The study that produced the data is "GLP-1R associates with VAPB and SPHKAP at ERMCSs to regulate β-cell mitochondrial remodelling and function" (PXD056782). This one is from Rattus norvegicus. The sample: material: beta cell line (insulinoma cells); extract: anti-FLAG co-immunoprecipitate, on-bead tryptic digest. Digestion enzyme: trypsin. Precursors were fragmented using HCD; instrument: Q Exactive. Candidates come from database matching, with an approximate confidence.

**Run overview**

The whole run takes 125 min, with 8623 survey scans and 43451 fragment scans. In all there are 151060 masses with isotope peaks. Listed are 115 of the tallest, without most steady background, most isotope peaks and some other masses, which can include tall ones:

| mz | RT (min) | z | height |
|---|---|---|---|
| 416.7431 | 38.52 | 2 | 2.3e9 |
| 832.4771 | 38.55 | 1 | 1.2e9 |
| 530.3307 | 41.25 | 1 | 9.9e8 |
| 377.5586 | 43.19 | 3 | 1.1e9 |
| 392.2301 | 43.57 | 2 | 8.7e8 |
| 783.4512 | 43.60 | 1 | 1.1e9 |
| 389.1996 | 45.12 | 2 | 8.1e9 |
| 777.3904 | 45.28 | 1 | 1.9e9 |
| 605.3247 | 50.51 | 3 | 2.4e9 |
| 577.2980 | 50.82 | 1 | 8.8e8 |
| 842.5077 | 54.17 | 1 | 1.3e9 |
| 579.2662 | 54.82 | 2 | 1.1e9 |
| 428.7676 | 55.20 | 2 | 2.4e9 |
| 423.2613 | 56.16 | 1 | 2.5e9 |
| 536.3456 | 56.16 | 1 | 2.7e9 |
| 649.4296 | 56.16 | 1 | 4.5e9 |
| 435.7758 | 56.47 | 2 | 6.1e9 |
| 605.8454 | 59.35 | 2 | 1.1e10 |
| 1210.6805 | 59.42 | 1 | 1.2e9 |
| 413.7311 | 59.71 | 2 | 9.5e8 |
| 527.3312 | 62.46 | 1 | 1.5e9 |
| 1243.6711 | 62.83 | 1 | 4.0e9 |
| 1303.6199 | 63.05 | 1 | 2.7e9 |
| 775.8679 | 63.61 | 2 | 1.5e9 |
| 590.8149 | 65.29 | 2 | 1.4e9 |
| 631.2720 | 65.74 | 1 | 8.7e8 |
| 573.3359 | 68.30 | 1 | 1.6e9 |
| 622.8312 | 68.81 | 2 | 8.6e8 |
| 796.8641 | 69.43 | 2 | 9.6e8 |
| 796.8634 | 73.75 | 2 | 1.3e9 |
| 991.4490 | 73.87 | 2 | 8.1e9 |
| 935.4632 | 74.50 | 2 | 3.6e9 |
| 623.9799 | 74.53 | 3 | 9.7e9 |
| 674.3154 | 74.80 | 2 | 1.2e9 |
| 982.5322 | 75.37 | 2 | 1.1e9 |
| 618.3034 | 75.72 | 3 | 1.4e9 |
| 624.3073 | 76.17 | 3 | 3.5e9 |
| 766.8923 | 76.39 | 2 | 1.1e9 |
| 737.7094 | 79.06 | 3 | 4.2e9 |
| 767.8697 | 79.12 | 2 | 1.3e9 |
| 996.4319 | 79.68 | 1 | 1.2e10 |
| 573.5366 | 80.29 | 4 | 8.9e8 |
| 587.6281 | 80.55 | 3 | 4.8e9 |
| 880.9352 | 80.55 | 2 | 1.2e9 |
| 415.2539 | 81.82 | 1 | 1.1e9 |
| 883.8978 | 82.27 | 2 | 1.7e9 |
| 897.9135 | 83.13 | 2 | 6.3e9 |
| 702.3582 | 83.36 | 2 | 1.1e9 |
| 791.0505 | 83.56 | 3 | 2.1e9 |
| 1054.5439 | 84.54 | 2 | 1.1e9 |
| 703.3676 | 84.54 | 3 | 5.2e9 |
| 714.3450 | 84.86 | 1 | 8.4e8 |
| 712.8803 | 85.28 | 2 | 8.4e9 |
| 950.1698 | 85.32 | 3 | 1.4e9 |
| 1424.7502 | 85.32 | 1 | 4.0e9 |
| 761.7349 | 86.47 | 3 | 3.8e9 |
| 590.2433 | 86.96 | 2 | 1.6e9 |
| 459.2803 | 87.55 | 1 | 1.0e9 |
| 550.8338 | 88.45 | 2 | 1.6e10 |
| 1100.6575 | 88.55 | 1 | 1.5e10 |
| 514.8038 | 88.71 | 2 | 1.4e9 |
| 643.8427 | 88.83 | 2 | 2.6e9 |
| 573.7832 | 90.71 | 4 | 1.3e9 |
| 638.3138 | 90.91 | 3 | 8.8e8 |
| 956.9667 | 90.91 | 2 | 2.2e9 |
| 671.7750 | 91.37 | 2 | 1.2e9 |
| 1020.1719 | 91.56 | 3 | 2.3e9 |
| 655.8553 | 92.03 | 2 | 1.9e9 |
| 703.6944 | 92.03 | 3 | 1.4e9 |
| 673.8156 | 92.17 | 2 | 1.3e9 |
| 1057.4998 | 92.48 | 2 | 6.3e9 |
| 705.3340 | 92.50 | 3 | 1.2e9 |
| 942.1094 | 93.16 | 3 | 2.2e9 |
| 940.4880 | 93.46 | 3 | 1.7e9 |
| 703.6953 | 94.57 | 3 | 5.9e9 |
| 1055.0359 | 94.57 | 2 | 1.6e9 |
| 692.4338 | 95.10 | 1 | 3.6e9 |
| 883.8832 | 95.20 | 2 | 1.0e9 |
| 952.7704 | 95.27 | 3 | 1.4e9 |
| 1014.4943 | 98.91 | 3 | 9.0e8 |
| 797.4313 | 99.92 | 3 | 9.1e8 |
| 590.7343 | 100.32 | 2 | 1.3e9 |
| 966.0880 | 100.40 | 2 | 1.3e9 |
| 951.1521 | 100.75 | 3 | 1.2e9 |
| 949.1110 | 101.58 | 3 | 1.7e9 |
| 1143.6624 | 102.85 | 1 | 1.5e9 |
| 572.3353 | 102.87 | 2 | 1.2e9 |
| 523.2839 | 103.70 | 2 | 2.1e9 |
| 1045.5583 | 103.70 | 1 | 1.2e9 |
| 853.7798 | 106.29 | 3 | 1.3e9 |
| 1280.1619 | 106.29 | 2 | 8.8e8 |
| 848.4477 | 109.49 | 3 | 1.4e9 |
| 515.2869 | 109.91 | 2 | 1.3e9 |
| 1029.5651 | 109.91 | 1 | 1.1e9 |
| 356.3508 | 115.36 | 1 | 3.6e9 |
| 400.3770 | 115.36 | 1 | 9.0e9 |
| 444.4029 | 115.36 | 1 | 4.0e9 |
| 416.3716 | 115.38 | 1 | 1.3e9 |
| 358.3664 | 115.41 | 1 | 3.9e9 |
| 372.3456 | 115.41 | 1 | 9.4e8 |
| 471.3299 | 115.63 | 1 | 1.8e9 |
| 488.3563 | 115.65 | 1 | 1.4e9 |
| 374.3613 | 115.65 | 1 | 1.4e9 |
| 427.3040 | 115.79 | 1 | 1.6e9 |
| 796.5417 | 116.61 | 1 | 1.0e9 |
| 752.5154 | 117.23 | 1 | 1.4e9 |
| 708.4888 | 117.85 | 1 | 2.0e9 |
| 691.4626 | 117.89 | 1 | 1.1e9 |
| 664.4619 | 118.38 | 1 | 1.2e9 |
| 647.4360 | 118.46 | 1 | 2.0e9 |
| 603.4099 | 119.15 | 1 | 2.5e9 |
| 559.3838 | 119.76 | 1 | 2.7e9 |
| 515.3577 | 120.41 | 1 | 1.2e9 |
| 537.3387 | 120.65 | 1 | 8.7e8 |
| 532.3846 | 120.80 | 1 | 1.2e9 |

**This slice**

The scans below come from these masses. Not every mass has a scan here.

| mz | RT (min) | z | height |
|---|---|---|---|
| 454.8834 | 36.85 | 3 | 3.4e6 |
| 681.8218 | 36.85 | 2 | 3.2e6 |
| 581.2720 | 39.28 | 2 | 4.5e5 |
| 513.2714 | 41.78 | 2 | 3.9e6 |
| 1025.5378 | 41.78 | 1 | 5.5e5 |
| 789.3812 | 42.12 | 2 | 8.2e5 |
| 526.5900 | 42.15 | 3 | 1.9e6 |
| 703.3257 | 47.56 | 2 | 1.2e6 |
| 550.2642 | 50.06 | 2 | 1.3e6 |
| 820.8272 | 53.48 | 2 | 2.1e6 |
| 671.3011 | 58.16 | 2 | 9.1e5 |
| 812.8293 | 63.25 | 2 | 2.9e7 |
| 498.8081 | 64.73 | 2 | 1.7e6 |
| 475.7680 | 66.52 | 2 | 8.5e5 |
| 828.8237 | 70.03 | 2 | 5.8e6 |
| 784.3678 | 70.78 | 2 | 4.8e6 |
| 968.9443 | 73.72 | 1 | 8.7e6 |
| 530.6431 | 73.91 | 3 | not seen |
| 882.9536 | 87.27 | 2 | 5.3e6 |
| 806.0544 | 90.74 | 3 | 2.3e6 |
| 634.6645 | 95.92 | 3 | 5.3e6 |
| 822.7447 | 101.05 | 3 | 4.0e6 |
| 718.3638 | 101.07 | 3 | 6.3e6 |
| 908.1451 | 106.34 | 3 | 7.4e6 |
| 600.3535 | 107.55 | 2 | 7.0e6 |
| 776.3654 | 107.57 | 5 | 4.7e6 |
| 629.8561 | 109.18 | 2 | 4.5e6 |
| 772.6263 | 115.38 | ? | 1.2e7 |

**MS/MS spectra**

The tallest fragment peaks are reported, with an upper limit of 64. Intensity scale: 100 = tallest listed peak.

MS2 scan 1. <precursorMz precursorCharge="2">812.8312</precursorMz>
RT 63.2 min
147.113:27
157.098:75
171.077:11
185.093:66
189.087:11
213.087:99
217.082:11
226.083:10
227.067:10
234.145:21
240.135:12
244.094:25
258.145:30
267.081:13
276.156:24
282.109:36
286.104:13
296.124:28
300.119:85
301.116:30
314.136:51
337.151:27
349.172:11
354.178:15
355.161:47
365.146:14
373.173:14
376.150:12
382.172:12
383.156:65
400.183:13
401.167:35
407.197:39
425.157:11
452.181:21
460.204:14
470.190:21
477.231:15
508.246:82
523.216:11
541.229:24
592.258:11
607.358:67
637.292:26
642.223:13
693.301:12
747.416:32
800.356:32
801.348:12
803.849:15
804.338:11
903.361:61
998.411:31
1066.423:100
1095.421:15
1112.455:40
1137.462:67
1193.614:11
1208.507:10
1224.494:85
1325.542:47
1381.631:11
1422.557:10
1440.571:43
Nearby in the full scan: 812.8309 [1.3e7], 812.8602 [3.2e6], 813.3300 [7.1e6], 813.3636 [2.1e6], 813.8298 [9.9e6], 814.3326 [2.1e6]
Assignment: SPDTSAYCYETMEK - near certain, 99%
Marked peaks:
- y1, 147.11
- y2, 276.16
- y3, 407.20
- y4, 508.25
- y5, 637.29
- y6, 800.36
- y7, 903.36
- y7++, 452.18
- y8, 1066.42
- y9, 1137.46
- y10, 1224.49
- y11, 1325.54
- y12, 1440.57
- b2, 185.09
- b3, 300.12
- b4, 401.17
- y2-H2O, 258.15
- y12-H2O, 1422.56
- b3-H2O, 282.11
- b4-H2O, 383.16
- b5-H2O, 470.19
- b6-H2O, 541.23
- a2, 157.10
- a4, 373.17
- int. TS-H2O, 171.08
- int. TS, 189.09
- int. PD, 213.09
- int. DT, 217.08
- int. YC, 267.08
- int. PDT-H2O, 296.12
- int. PDT, 314.14

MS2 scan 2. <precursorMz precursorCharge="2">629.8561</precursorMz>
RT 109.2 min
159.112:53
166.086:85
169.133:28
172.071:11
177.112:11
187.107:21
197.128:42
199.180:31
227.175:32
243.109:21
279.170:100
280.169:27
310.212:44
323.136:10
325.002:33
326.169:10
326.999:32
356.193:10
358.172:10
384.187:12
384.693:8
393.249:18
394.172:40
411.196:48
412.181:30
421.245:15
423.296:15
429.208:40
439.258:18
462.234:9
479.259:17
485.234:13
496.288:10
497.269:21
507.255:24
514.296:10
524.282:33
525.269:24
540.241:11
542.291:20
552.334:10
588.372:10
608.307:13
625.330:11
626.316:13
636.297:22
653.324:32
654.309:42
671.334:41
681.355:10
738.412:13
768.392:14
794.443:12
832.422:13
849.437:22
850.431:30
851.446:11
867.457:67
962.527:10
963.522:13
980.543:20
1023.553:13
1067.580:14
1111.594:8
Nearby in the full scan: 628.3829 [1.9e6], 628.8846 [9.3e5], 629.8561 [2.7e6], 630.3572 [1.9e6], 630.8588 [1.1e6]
Assignment: SVGNAIEPVILF - near certain, 99%
Marked peaks:
- y1, 166.09
- y2, 279.17
- y5, 588.37
- b2, 187.11
- b4, 358.17
- b5, 429.21
- b6, 542.29
- b7, 671.33
- b8, 768.39
- b9, 867.46
- b10, 980.54
- b5-H2O, 411.20
- b5-NH3, 412.18
- b6-H2O, 524.28
- b6-NH3, 525.27
- b7-H2O, 653.32
- b7-NH3, 654.31
- b9-NH3, 850.43
- b10-H2O, 962.53
- a2, 159.11
- a6, 514.30
- int. PV-CO, 169.13
- int. GN, 172.07
- int. PV, 197.13
- int. IL-CO, 199.18
- int. IL, 227.18
- int. GNA, 243.11
- int. PVI, 310.21
- int. EPV, 326.17
- int. GNAI, 356.19
- int. PVIL, 423.30
- int. IEPV, 439.26

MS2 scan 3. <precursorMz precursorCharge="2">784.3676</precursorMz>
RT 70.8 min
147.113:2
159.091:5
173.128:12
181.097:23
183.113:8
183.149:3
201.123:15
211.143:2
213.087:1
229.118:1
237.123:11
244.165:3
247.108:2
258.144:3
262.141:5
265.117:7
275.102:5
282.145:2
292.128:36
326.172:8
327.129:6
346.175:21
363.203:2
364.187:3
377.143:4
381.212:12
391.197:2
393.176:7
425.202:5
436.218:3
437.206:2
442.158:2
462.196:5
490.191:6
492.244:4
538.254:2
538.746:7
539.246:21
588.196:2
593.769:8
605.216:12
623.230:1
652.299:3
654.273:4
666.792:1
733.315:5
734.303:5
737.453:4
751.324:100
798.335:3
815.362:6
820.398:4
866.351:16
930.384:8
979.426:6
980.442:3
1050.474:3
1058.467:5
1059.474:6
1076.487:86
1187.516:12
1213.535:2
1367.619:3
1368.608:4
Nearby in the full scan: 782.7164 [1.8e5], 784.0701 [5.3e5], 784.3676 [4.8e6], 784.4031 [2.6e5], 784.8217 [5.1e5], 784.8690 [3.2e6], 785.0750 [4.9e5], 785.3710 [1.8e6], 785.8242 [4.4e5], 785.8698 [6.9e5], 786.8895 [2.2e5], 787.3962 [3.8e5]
Assignment: VTYQPLDPDNYDK - near certain, 99%
Marked peaks:
- y1, 147.11
- y2, 262.14
- y3, 425.20
- y4, 539.25
- y5, 654.27
- y6, 751.32
- y7, 866.35
- y8, 979.43
- y9, 1076.49
- y9++, 538.75
- y11, 1367.62
- b2, 201.12
- b3, 364.19
- b4, 492.24
- y6-H2O, 733.32
- y6-NH3, 734.30
- y9-H2O, 1058.47
- y10-NH3, 1187.52
- y10-H2O++, 593.77
- b2-H2O, 183.11
- b3-H2O, 346.18
- a2, 173.13
- int. PL-CO, 183.15
- int. PL, 211.14
- int. DP, 213.09
- int. LD, 229.12
- int. TY-CO, 237.12
- int. TY-H2O, 247.11
- int. TY, 265.12
- int. YQ, 292.13
- int. PLD, 326.17
- int. PDN, 327.13
- int. TYQ, 393.18
- int. DPDN, 442.16
- int. PDNY, 490.19
- int. PDNYD, 605.22
- y9-H2O 13C, 1059.47

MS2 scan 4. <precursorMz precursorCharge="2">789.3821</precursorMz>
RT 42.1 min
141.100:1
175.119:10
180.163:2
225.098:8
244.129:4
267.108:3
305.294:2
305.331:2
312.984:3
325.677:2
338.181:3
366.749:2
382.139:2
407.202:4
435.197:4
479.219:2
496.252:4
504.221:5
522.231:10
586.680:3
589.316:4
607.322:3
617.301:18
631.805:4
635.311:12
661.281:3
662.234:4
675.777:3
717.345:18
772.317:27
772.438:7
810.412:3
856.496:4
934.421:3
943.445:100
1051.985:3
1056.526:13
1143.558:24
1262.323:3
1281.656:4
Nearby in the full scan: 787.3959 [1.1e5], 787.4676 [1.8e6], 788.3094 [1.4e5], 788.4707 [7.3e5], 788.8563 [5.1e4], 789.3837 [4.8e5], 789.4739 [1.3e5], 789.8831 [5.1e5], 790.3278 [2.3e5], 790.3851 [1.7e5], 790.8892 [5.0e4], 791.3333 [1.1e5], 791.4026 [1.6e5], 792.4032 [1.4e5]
Assignment: APEHSIPEPTQTDR - very likely, 90%
Marked peaks:
- y1, 175.12
- y6, 717.35
- y8, 943.45
- y9, 1056.53
- y10, 1143.56
- b4, 435.20
- b5, 522.23
- b6, 635.31
- y11-H2O++, 631.81
- b5-H2O, 504.22
- b6-H2O, 617.30
- a2, 141.10
- a4, 407.20
- int. HS, 225.10
- int. EH, 267.11
- int. HSI, 338.18

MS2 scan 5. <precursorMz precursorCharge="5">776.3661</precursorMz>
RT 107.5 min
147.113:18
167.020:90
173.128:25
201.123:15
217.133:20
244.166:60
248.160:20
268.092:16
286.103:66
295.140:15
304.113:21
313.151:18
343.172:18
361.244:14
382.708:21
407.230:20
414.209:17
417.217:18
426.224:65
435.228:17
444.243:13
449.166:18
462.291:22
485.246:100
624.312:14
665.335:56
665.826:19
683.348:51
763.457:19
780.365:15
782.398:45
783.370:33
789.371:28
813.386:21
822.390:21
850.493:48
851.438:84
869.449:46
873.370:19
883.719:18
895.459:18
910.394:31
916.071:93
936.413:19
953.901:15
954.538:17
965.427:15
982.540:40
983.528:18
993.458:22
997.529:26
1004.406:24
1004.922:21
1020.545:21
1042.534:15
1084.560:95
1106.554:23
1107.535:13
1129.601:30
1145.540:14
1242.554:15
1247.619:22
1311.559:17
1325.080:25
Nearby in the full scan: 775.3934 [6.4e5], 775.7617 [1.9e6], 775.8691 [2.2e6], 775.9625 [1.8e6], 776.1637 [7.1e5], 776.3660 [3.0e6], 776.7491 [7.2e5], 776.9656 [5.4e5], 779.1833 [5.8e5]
Assignment: unassigned

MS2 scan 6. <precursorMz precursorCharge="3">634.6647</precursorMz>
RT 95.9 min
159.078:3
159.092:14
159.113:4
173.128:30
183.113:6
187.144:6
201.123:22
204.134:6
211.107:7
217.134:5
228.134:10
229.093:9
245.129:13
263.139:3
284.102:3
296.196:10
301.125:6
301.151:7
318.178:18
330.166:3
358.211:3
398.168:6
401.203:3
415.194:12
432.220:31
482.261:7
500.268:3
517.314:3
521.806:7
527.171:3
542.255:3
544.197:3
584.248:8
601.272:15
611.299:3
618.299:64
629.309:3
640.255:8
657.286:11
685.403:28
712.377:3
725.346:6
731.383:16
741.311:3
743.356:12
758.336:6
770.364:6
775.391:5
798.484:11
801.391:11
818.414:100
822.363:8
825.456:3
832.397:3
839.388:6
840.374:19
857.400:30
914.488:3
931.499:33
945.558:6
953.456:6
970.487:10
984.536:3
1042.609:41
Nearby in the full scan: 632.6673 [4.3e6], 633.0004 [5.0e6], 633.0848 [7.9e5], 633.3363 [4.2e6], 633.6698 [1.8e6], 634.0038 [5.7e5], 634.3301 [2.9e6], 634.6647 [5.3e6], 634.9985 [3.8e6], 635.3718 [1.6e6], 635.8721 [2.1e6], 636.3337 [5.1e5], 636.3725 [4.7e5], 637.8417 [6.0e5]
Assignment: VTIDAENNLISIWNNGK via the M+1 peak - near certain, 99%
Marked peaks:
- y2, 204.13
- y3, 318.18
- y4, 432.22
- y5, 618.30
- y6, 731.38
- y7, 818.41
- y8, 931.50
- b2, 201.12
- b5, 500.27
- b6, 629.31
- b7, 743.36
- b8, 857.40
- b9, 970.49
- y3-NH3, 301.15
- y4-NH3, 415.19
- y5-NH3, 601.27
- y7-NH3, 801.39
- b2-H2O, 183.11
- b3-H2O, 296.20
- b5-H2O, 482.26
- b6-H2O, 611.30
- b7-H2O, 725.35
- b8-H2O, 839.39
- b8-NH3, 840.37
- b9-NH3, 953.46
- a2, 173.13
- int. NL, 228.13
- int. NN, 229.09
- int. TID, 330.17
- int. TIDA, 401.20
- imm(W), 159.09

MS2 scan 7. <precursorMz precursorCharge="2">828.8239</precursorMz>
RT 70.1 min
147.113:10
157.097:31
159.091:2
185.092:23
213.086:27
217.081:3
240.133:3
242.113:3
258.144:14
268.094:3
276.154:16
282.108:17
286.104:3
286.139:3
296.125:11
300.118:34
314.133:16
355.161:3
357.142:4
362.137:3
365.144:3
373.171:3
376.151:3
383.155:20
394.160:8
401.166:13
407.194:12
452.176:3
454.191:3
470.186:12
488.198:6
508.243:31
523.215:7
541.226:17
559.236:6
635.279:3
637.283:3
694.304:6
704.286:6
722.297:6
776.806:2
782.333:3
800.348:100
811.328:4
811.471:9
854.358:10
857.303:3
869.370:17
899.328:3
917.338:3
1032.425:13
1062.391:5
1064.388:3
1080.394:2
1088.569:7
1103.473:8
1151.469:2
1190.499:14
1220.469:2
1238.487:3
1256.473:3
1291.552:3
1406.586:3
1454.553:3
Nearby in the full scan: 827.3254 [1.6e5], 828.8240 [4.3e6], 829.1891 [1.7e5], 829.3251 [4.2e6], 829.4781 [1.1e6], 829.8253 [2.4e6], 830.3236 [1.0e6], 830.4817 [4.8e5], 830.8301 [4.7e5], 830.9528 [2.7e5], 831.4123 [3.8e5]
Relative to scan 1, the neutral mass is about 31.99 Da heavier. Recurring here: that scan's b3, b4, y1, y2, y3, y4, y5 and y6. Shifted by that mass: that scan's y10 to 1256.47.
Assignment: SPDTSAYC(diox)YETMEK - very likely, 90%
Marked peaks:
- y1, 147.11
- y2, 276.15
- y3, 407.19
- y4, 508.24
- y5, 637.28
- y6, 800.35
- y10, 1256.47
- b2, 185.09
- b3, 300.12
- b4, 401.17
- b5, 488.20
- b6, 559.24
- b7, 722.30
- b8, 857.30
- y2-H2O, 258.14
- y6-H2O, 782.33
- y7-H2O, 917.34
- y8-H2O, 1080.39
- y12-H2O, 1454.55
- b3-H2O, 282.11
- b4-H2O, 383.16
- b5-H2O, 470.19
- b6-H2O, 541.23
- b7-H2O, 704.29
- a2, 157.10
- a4, 373.17
- a7, 694.30
- int. PD, 213.09
- int. DT, 217.08
- int. PDT-H2O, 296.13
- int. PDT, 314.13
- int. ETM, 362.14
- int. YET-H2O, 376.15
- int. YET, 394.16

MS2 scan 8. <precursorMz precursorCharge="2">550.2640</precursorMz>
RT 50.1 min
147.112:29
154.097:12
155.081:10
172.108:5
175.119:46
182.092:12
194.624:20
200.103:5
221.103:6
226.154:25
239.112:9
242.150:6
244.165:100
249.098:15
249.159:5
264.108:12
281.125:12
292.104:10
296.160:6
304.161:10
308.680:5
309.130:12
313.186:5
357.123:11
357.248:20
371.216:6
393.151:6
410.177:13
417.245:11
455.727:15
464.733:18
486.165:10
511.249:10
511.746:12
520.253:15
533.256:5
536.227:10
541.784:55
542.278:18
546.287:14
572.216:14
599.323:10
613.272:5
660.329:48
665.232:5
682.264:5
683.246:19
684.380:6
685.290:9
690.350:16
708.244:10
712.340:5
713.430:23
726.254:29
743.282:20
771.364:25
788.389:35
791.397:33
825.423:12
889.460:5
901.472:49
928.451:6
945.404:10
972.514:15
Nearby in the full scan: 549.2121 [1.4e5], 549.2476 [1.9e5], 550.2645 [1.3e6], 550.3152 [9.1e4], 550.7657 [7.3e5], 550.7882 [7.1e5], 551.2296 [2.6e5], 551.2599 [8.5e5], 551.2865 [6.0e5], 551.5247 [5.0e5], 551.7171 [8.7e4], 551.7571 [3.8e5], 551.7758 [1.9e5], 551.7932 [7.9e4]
Assignment: (carb)-QHTSMDLPK - very likely, 90%
Marked peaks:
- y1, 147.11
- y2, 244.17
- y3, 357.25
- y6, 690.35
- y7, 791.40
- y8, 928.45
- y8++, 464.73
- b2, 309.13
- b3, 410.18
- b6, 743.28
- y2-H2O, 226.15
- y8-H2O++, 455.73
- b2-NH3, 292.10
- b3-NH3, 393.15
- b6-NH3, 726.25

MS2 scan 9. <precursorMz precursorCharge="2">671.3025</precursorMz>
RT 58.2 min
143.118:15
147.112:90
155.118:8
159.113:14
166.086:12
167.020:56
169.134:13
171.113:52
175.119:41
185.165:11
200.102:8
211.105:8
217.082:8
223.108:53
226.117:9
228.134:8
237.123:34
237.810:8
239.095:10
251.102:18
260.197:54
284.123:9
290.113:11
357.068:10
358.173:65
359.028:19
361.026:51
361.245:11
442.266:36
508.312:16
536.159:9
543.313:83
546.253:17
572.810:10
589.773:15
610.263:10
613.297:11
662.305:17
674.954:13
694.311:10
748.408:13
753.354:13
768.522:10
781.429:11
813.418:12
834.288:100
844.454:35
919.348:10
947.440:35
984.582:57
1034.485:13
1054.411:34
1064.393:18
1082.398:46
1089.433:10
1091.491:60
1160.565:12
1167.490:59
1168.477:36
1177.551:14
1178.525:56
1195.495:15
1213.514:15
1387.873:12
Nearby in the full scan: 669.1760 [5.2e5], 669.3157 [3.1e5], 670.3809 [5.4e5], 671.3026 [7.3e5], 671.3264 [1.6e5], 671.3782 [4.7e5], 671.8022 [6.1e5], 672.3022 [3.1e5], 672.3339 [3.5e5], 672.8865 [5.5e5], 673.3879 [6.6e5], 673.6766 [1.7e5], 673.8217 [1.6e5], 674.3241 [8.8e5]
Assignment: unassigned

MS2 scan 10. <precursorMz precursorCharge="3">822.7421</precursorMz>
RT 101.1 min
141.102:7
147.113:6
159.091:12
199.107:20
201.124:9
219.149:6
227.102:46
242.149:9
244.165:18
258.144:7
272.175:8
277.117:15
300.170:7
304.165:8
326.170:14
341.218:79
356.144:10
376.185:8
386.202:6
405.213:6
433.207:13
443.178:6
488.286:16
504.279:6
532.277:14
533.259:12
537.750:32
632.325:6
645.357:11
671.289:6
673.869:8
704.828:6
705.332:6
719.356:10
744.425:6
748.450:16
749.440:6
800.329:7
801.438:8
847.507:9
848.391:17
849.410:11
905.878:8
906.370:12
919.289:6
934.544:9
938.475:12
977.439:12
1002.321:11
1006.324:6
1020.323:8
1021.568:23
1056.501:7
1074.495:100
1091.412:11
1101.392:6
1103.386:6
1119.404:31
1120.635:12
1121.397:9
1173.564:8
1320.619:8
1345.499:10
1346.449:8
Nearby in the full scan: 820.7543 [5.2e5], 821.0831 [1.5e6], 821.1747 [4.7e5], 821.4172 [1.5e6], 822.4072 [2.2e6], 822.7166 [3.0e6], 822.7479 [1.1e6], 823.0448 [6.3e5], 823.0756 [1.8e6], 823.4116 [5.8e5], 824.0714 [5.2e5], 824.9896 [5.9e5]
Assignment: GVFEVIVDQSAFVPEESVEEQK via the M+1 peak - near certain, 99%
Marked peaks:
- y1, 147.11
- y4, 533.26
- y5, 632.33
- y6, 719.36
- y7, 848.39
- y8, 977.44
- y9, 1074.50
- y9++, 537.75
- y10, 1173.56
- y11, 1320.62
- b3, 304.17
- b4, 433.21
- b5, 532.28
- b6, 645.36
- b7, 744.43
- y2-NH3, 258.14
- y3-H2O, 386.20
- a4, 405.21
- a5, 504.28
- int. VPE, 326.17
- int. PEE, 356.14
- int. VFE, 376.19
- int. PEES, 443.18
- int. PEESVE, 671.29

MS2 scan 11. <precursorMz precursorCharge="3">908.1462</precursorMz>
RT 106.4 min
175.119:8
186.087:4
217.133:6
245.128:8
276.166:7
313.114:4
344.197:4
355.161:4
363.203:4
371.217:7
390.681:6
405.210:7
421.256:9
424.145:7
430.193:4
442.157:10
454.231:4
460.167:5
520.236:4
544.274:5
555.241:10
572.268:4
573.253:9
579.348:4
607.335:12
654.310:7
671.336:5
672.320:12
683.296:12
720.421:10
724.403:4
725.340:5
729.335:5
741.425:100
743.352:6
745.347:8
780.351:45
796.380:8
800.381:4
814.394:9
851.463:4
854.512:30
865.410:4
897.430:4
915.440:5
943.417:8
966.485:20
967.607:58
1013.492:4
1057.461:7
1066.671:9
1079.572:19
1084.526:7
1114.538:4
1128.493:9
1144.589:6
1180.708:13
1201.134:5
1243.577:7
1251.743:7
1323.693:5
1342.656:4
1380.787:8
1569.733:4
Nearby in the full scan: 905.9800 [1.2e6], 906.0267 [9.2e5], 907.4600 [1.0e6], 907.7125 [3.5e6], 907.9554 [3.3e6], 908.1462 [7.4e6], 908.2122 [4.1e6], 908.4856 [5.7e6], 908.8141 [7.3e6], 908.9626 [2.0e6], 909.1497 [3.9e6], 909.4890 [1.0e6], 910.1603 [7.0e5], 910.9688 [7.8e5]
Assignment: EGGSEIVAATAQEVEANVLIPQEVLR - near certain, 99%
Marked peaks:
- y1, 175.12
- y6, 741.43
- y6++, 371.22
- y7, 854.51
- y9, 1066.67
- y10, 1180.71
- y11, 1251.74
- y12, 1380.79
- b5, 460.17
- b6, 573.25
- b7, 672.32
- b8, 743.35
- b9, 814.39
- b10, 915.44
- b12, 1114.54
- b13, 1243.58
- b14, 1342.66
- y6-NH3, 724.40
- b4-H2O, 313.11
- b5-H2O, 442.16
- b6-H2O, 555.24
- b7-H2O, 654.31
- b8-H2O, 725.34
- b9-H2O, 796.38
- b10-H2O, 897.43
- int. AN, 186.09
- int. PQE, 355.16
- int. TAQE, 430.19
- int. PQEV, 454.23

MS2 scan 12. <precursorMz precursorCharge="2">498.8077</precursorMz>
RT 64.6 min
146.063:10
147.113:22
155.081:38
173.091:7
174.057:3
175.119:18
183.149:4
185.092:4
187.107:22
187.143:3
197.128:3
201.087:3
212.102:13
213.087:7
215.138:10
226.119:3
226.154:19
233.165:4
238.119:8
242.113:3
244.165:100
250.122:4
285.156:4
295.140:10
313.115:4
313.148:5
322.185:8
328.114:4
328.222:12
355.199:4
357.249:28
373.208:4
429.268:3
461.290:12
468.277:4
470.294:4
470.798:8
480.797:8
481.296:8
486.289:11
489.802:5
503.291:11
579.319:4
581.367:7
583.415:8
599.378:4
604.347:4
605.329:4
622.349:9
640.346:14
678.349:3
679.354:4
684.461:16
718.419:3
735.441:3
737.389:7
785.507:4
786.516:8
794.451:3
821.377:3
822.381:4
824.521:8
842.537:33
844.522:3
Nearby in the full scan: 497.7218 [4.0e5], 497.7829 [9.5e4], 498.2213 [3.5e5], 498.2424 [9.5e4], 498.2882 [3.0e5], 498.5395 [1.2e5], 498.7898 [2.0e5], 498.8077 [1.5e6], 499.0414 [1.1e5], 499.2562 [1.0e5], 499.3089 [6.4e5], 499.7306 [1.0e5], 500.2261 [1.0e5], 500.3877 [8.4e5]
Assignment: GPGTTLILPK - near certain, 99%
Marked peaks:
- y1, 147.11
- y2, 244.17
- y3, 357.25
- y5, 583.42
- y6, 684.46
- y7, 785.51
- y8, 842.54
- y9++, 470.29
- b2, 155.08
- b3, 212.10
- b4, 313.15
- y2-H2O, 226.15
- y8-H2O, 824.52
- y9-H2O++, 461.29
- b4-H2O, 295.14
- b7-H2O, 622.35
- b8-H2O, 735.44
- a4, 285.16
- prec-H2O++, 489.80
- int. TL-CO, 187.14
- int. TL-H2O, 197.13
- int. TL, 215.14
- int. TLI, 328.22
- int. GTTL, 373.21
- int. TTLI, 429.27

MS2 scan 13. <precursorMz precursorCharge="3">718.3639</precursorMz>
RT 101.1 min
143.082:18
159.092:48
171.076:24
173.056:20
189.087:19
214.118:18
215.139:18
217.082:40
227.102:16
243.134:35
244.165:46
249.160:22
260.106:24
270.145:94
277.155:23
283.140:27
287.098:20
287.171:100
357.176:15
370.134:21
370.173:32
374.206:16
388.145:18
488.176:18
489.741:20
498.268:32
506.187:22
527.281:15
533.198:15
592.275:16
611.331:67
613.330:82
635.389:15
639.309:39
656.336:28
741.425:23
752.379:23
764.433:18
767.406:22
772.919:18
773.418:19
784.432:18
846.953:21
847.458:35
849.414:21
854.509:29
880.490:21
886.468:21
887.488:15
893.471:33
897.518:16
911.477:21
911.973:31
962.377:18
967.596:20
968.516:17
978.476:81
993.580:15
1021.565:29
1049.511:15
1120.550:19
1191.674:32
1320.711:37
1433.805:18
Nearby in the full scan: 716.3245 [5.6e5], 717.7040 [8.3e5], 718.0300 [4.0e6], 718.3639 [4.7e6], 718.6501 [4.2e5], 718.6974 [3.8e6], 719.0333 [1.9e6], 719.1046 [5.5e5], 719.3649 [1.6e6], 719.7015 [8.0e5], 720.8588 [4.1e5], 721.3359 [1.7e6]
Assignment: AAAAELPYVFAAPESFEELK - very likely, 90%
Marked peaks:
- y6, 752.38
- y8, 978.48
- y8++, 489.74
- y9, 1049.51
- y10, 1120.55
- b2, 143.08
- b3, 214.12
- b6, 527.28
- b9, 886.47

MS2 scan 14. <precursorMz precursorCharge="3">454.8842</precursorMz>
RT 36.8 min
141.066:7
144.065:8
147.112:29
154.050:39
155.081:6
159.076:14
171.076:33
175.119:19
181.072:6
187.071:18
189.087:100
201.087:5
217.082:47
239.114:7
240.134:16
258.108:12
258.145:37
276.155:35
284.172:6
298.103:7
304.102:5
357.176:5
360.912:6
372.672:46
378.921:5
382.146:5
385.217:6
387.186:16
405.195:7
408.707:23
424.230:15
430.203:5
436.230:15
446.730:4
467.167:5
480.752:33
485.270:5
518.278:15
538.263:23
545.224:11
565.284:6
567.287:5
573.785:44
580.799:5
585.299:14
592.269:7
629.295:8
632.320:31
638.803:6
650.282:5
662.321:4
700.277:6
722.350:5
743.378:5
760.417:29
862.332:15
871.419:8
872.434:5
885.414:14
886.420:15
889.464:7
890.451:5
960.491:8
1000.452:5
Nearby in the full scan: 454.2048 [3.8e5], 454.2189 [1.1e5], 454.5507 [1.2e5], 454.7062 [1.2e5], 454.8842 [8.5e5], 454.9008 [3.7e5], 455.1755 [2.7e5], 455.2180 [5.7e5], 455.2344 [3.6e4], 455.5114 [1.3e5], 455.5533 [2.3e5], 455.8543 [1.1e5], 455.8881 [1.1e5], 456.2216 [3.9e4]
Assignment: SEADAEKNLEEK - near certain, 99%
Marked peaks:
- y1, 147.11
- y2, 276.16
- y3, 405.20
- y4, 518.28
- y5, 632.32
- y6, 760.42
- y7, 889.46
- y8, 960.49
- y8++, 480.75
- y9++, 538.26
- y10++, 573.79
- b2, 217.08
- y2-H2O, 258.15
- y3-H2O, 387.19
- y7-NH3, 872.43
- y7-H2O++, 436.23
- y11-H2O++, 629.30
- a2, 189.09
- int. AD-CO, 159.08
- int. AD, 187.07
- int. EA, 201.09
- int. ADA, 258.11
- int. NLE, 357.18
- int. EKNL, 485.27

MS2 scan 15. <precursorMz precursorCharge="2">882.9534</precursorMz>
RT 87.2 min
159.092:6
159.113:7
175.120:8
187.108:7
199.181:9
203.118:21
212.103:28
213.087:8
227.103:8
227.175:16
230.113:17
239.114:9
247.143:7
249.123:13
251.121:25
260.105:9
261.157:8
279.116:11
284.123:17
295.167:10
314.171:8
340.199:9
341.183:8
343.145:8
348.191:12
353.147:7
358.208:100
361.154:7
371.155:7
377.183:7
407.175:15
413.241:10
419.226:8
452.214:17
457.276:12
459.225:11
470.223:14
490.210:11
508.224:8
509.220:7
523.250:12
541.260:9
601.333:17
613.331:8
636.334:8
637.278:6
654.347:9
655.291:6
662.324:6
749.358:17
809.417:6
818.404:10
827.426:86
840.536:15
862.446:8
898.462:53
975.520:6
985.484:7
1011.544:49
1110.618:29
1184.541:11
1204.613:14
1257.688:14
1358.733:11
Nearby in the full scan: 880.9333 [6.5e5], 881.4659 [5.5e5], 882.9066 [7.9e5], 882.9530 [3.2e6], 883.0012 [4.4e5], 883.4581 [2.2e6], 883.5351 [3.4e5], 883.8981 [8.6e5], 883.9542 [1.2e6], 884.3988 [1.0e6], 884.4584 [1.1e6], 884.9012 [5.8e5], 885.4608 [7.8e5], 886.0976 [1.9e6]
Assignment: FMQTFVLAPEGSVPNK - near certain, 99%
Marked peaks:
- y2, 261.16
- y3, 358.21
- y4, 457.28
- y6, 601.33
- y8, 827.43
- y9, 898.46
- y10, 1011.54
- y11, 1110.62
- y12, 1257.69
- y13, 1358.73
- y15++, 809.42
- b2, 279.12
- b3, 407.18
- b4, 508.22
- b5, 655.29
- y3-H2O, 340.20
- y3-NH3, 341.18
- b4-H2O, 490.21
- b5-H2O, 637.28
- a2, 251.12
- int. SV-CO, 159.11
- int. SV, 187.11
- int. PN, 212.10
- int. PE, 227.10
- int. QT, 230.11
- int. FV, 247.14
- int. TF, 249.12
- int. MQ, 260.11
- int. PEG, 284.12
- int. MQT-H2O, 343.15
- int. TFV, 348.19
- int. MQT, 361.15
- int. PEGS, 371.16
- int. QTF, 377.18
- int. PEGSV, 470.22

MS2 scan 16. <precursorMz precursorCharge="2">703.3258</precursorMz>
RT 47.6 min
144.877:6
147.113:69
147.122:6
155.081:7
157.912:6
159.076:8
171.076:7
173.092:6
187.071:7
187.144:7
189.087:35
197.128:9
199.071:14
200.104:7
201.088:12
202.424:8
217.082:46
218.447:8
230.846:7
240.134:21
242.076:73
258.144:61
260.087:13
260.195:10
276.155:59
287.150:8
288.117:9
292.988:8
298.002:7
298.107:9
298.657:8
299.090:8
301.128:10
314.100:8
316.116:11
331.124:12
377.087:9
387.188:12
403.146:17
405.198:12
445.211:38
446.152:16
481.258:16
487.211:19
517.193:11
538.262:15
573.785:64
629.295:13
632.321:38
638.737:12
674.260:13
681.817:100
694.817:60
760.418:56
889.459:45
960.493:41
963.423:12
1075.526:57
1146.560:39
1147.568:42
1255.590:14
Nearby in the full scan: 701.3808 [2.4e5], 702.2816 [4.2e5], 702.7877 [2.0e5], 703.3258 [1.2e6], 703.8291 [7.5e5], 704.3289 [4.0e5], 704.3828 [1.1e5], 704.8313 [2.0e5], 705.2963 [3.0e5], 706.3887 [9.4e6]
Compared with scan 14, the neutral mass is about 43.01 Da heavier. The peaks in common include that scan's y2, y3, y5, y6, y7, y8, y9++ and y10++. Moved by the same mass: scan 14's b2 to 260.09.
Assignment: (carb)-SEADAEKNLEEK - very likely, 90%
Marked peaks:
- y1, 147.11
- y2, 276.16
- y3, 405.20
- y5, 632.32
- y6, 760.42
- y7, 889.46
- y8, 960.49
- y9, 1075.53
- y9++, 538.26
- y10, 1146.56
- y10++, 573.79
- b2, 260.09
- b3, 331.12
- b4, 446.15
- b5, 517.19
- y2-H2O, 258.14
- y3-H2O, 387.19
- y11-H2O++, 629.30
- b2-H2O, 242.08
- prec-NH3++, 694.82
- int. AD-CO, 159.08
- int. EA-CO, 173.09
- int. AD, 187.07
- int. EA, 201.09
- int. EAD, 316.12
- y10 13C, 1147.57

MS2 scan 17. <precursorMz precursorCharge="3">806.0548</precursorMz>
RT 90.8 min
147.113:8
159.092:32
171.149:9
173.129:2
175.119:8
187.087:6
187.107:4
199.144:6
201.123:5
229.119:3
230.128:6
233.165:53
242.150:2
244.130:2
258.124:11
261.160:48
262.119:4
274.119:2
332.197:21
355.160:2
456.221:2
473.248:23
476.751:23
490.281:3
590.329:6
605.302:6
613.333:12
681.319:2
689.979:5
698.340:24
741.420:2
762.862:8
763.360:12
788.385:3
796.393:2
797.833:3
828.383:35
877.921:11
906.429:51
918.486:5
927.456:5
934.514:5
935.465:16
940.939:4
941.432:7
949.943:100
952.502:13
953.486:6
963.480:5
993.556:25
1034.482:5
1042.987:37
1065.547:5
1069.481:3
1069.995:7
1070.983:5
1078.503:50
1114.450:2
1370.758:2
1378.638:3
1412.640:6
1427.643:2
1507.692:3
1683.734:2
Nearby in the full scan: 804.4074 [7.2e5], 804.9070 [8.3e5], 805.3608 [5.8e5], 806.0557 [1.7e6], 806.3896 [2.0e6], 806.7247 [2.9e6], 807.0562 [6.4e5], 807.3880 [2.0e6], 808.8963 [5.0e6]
Assignment: FLAWSGVMEWQEPRPEPNSR - near certain, 99%
Marked peaks:
- y1, 175.12
- y4, 473.25
- y8, 952.50
- y8++, 476.75
- y11++, 698.34
- y12++, 762.86
- y13++, 828.38
- y14++, 877.92
- y15++, 906.43
- y16++, 949.94
- y17++, 1042.99
- y18++, 1078.50
- b2, 261.16
- b3, 332.20
- y4-NH3, 456.22
- y8-NH3, 935.47
- y11-NH3, 1378.64
- y12-NH3, 1507.69
- y16-H2O++, 940.94
- y16-NH3++, 941.43
- y18-NH3++, 1070.00
- a2, 233.17
- int. AW-CO, 230.13
- int. SGV, 244.13
- int. AW, 258.12
- int. WS, 274.12
- int. QEP, 355.16
- imm(W), 159.09
- y12++ 13C, 763.36

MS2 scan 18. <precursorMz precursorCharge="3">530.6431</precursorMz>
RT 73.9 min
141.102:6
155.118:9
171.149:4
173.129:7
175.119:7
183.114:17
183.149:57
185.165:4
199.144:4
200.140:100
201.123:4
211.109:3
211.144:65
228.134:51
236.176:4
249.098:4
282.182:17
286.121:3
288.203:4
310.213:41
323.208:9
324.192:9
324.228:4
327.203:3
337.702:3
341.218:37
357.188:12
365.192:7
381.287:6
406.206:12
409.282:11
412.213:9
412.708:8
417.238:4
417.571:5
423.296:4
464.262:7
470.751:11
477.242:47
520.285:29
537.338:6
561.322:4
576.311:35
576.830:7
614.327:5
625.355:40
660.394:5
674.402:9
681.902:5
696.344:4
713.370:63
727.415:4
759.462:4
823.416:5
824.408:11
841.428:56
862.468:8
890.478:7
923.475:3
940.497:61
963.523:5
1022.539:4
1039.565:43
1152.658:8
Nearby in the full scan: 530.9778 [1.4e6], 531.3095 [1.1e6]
Assignment: NLLPIVVQHVAGSSR - near certain, 99%
Marked peaks:
- y1, 175.12
- y4, 406.21
- y5, 477.24
- y6, 576.31
- y7, 713.37
- y7++, 357.19
- y8, 841.43
- y9, 940.50
- y9++, 470.75
- y10, 1039.57
- y10++, 520.29
- y11, 1152.66
- y11++, 576.83
- y12++, 625.36
- y12+++, 417.24
- y13++, 681.90
- b2, 228.13
- b3, 341.22
- y7-NH3, 696.34
- y8-H2O, 823.42
- y8-NH3, 824.41
- y8-H2O++, 412.21
- y8-NH3++, 412.71
- y9-NH3, 923.48
- y10-NH3, 1022.54
- b2-NH3, 211.11
- b3-H2O, 323.21
- b3-NH3, 324.19
- a2, 200.14
- int. VV-CO, 171.15
- int. LP-CO, 183.15
- int. VV, 199.14
- int. LP, 211.14
- int. PIV, 310.21
- int. LLP, 324.23
- int. VVQ, 327.20
- int. VQH, 365.19
- int. PIVV, 409.28
- int. LPIV, 423.30
- int. VVQH, 464.26
- int. PIVVQ, 537.34
- int. PIVVQH, 674.40
- y12+++ 13C, 417.57

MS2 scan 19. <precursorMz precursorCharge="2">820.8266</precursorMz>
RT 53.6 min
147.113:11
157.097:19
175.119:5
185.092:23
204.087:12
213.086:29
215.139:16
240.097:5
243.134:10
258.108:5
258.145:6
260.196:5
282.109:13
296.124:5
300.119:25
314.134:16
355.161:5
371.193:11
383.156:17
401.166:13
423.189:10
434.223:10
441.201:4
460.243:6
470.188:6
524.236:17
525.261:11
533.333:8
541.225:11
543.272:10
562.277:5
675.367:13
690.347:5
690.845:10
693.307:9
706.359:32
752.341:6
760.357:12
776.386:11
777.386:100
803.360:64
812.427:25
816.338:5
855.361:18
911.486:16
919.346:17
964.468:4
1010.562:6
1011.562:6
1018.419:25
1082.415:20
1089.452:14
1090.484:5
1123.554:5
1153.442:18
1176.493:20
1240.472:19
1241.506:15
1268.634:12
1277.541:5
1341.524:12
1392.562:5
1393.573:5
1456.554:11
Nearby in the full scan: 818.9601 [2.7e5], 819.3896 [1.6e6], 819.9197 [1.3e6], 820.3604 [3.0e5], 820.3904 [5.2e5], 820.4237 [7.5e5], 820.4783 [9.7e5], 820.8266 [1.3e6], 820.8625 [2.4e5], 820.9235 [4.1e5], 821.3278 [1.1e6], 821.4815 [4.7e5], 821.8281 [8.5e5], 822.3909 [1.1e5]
Relative to scan 1, the neutral mass is about 15.99 Da heavier. Recurring here: scan 1's b2, b3, b4 and y1. Moved by the same mass: scan 1's y3 to 423.19, y4 to 524.24, y6 to 816.34, y7 to 919.35, y8 to 1082.42.
Assignment: SPDTSAYCYETM(ox)EK - near certain, 99%
Marked peaks:
- y1, 147.11
- y3, 423.19
- y4, 524.24
- y6, 816.34
- y7, 919.35
- y8, 1082.42
- y9, 1153.44
- y10, 1240.47
- y11, 1341.52
- y12, 1456.55
- b2, 185.09
- b3, 300.12
- b4, 401.17
- y2-H2O, 258.15
- y6-CH4SO, 752.34
- y8-CH4SO, 1018.42
- y9-CH4SO, 1089.45
- y12-CH4SO, 1392.56
- b3-H2O, 282.11
- b4-H2O, 383.16
- b5-H2O, 470.19
- b6-H2O, 541.23
- a2, 157.10
- int. PDT-H2O, 296.12
- int. PDT, 314.13
- y12-CH4SO 13C, 1393.57

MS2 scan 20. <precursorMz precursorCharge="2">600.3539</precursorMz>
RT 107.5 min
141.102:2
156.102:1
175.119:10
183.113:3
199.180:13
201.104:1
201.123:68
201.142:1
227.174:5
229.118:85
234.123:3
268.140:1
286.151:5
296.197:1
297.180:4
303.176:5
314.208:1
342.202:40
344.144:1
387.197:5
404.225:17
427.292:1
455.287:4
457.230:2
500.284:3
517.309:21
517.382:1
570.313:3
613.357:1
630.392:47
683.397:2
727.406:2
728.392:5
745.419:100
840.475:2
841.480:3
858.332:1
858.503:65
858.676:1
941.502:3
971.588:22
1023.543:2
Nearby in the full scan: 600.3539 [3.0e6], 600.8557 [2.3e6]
Assignment: DLLIDILTQR - near certain, 99%
Marked peaks:
- y1, 175.12
- y2, 303.18
- y3, 404.23
- y4, 517.31
- y5, 630.39
- y6, 745.42
- y7, 858.50
- y8, 971.59
- b2, 229.12
- b3, 342.20
- b4, 455.29
- b5, 570.31
- b6, 683.40
- y2-NH3, 286.15
- y3-NH3, 387.20
- y4-NH3, 500.28
- y6-H2O, 727.41
- y6-NH3, 728.39
- y7-NH3, 841.48
- a2, 201.12
- a3, 314.21
- a4, 427.29
- int. LL-CO, 199.18
- int. LL, 227.17

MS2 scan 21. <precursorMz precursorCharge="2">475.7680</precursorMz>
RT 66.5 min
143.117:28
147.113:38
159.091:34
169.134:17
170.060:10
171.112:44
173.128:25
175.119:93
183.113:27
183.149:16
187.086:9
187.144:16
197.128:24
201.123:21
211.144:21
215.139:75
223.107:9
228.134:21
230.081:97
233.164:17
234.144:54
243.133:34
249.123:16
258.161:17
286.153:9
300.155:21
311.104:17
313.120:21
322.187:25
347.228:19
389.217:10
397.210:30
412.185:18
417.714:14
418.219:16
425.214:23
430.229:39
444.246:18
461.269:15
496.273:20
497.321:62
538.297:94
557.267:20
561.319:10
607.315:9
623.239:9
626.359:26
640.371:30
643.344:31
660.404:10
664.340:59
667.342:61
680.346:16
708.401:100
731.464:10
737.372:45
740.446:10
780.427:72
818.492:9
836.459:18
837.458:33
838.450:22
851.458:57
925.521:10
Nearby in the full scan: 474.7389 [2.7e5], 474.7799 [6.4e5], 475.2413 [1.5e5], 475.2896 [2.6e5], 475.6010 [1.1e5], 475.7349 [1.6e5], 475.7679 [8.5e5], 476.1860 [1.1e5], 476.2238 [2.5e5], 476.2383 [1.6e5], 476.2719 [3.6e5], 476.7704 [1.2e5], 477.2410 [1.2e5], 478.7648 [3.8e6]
Assignment: LEGLISYR - very likely, 90% / VALESLYR - long shot, 10%
Marked peaks, assuming the first:
- y1, 175.12
- y3, 425.21
- y4, 538.30
- y6, 708.40
- b2, 243.13
- b3, 300.16
- a2, 215.14

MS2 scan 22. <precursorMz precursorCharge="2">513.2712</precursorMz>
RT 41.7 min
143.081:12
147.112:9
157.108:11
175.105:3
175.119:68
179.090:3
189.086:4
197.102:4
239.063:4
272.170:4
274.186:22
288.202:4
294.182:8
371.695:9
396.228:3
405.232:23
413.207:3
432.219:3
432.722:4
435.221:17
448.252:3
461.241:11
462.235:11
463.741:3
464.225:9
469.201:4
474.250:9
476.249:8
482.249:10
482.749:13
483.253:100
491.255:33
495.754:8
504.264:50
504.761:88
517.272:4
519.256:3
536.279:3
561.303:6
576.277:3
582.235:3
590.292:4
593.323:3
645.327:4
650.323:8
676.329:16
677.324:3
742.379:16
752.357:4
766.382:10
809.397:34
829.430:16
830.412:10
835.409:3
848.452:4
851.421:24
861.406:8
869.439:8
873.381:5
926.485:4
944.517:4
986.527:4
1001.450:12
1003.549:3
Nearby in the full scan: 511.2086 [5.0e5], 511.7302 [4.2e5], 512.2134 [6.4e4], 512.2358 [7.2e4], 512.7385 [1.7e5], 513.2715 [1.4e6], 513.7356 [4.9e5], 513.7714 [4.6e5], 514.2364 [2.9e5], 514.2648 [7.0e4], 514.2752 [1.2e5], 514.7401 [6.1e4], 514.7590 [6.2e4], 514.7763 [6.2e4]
Assignment: VPSPQGADVR - near certain, 98%
Marked peaks:
- y1, 175.12
- y2, 274.19
- y5, 517.27
- y6, 645.33
- y7, 742.38
- y7++, 371.70
- y8, 829.43
- y9, 926.49
- y9++, 463.74
- b8, 752.36
- b9, 851.42
- y1-H2O, 157.11
- b5-H2O, 491.26
- prec-H2O++, 504.26
- prec-NH3++, 504.76
- int. PQGAD, 469.20

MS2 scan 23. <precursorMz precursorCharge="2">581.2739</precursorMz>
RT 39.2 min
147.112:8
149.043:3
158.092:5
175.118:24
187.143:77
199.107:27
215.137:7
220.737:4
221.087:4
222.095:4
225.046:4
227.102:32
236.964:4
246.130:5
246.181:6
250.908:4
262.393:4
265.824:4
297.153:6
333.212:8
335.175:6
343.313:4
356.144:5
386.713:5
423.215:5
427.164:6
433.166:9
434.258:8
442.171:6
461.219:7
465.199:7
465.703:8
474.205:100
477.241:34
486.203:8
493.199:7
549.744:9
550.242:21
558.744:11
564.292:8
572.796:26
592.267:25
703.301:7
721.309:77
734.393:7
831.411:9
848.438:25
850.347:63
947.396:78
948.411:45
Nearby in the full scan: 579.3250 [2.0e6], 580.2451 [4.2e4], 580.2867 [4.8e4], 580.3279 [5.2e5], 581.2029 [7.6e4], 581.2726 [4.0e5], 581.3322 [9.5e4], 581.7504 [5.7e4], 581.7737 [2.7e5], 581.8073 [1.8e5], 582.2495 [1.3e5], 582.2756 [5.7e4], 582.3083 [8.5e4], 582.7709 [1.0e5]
Assignment: TLPEEDTSNR - near certain, 99%
Marked peaks:
- y1, 175.12
- y4, 477.24
- y5, 592.27
- y6, 721.31
- y7, 850.35
- y8, 947.40
- y8++, 474.21
- b2, 215.14
- y1-NH3, 158.09
- y6-H2O, 703.30
- y8-H2O++, 465.20
- a2, 187.14
- int. PE-CO, 199.11
- int. PE, 227.10
- int. PEE, 356.14
- y8-H2O++ 13C, 465.70

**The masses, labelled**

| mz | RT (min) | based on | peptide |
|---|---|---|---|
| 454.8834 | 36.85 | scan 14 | SEADAEKNLEEK |
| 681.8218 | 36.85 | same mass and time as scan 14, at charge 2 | SEADAEKNLEEK |
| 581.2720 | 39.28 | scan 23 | TLPEEDTSNR |
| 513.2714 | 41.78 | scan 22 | VPSPQGADVR |
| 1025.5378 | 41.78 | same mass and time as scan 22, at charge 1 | VPSPQGADVR |
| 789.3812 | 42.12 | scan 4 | APEHSIPEPTQTDR |
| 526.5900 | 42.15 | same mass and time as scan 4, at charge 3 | APEHSIPEPTQTDR |
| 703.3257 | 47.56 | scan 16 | (carb)-SEADAEKNLEEK |
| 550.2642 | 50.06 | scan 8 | (carb)-QHTSMDLPK |
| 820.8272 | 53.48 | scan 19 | SPDTSAYCYETM(ox)EK |
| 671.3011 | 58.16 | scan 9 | unlabelled |
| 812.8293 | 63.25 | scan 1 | SPDTSAYCYETMEK |
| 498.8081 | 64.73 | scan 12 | GPGTTLILPK |
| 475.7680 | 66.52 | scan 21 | LEGLISYR |
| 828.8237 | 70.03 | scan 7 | SPDTSAYC(diox)YETMEK |
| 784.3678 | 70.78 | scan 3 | VTYQPLDPDNYDK |
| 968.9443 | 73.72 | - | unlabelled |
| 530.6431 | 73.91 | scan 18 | NLLPIVVQHVAGSSR |
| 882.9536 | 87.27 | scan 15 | FMQTFVLAPEGSVPNK |
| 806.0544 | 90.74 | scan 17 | FLAWSGVMEWQEPRPEPNSR |
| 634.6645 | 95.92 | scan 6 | VTIDAENNLISIWNNGK via the M+1 peak |
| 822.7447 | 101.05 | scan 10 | GVFEVIVDQSAFVPEESVEEQK via the M+1 peak |
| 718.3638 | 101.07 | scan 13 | AAAAELPYVFAAPESFEELK |
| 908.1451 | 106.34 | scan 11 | EGGSEIVAATAQEVEANVLIPQEVLR |
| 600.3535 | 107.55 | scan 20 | DLLIDILTQR |
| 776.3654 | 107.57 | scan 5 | unlabelled |
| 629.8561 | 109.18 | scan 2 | SVGNAIEPVILF |
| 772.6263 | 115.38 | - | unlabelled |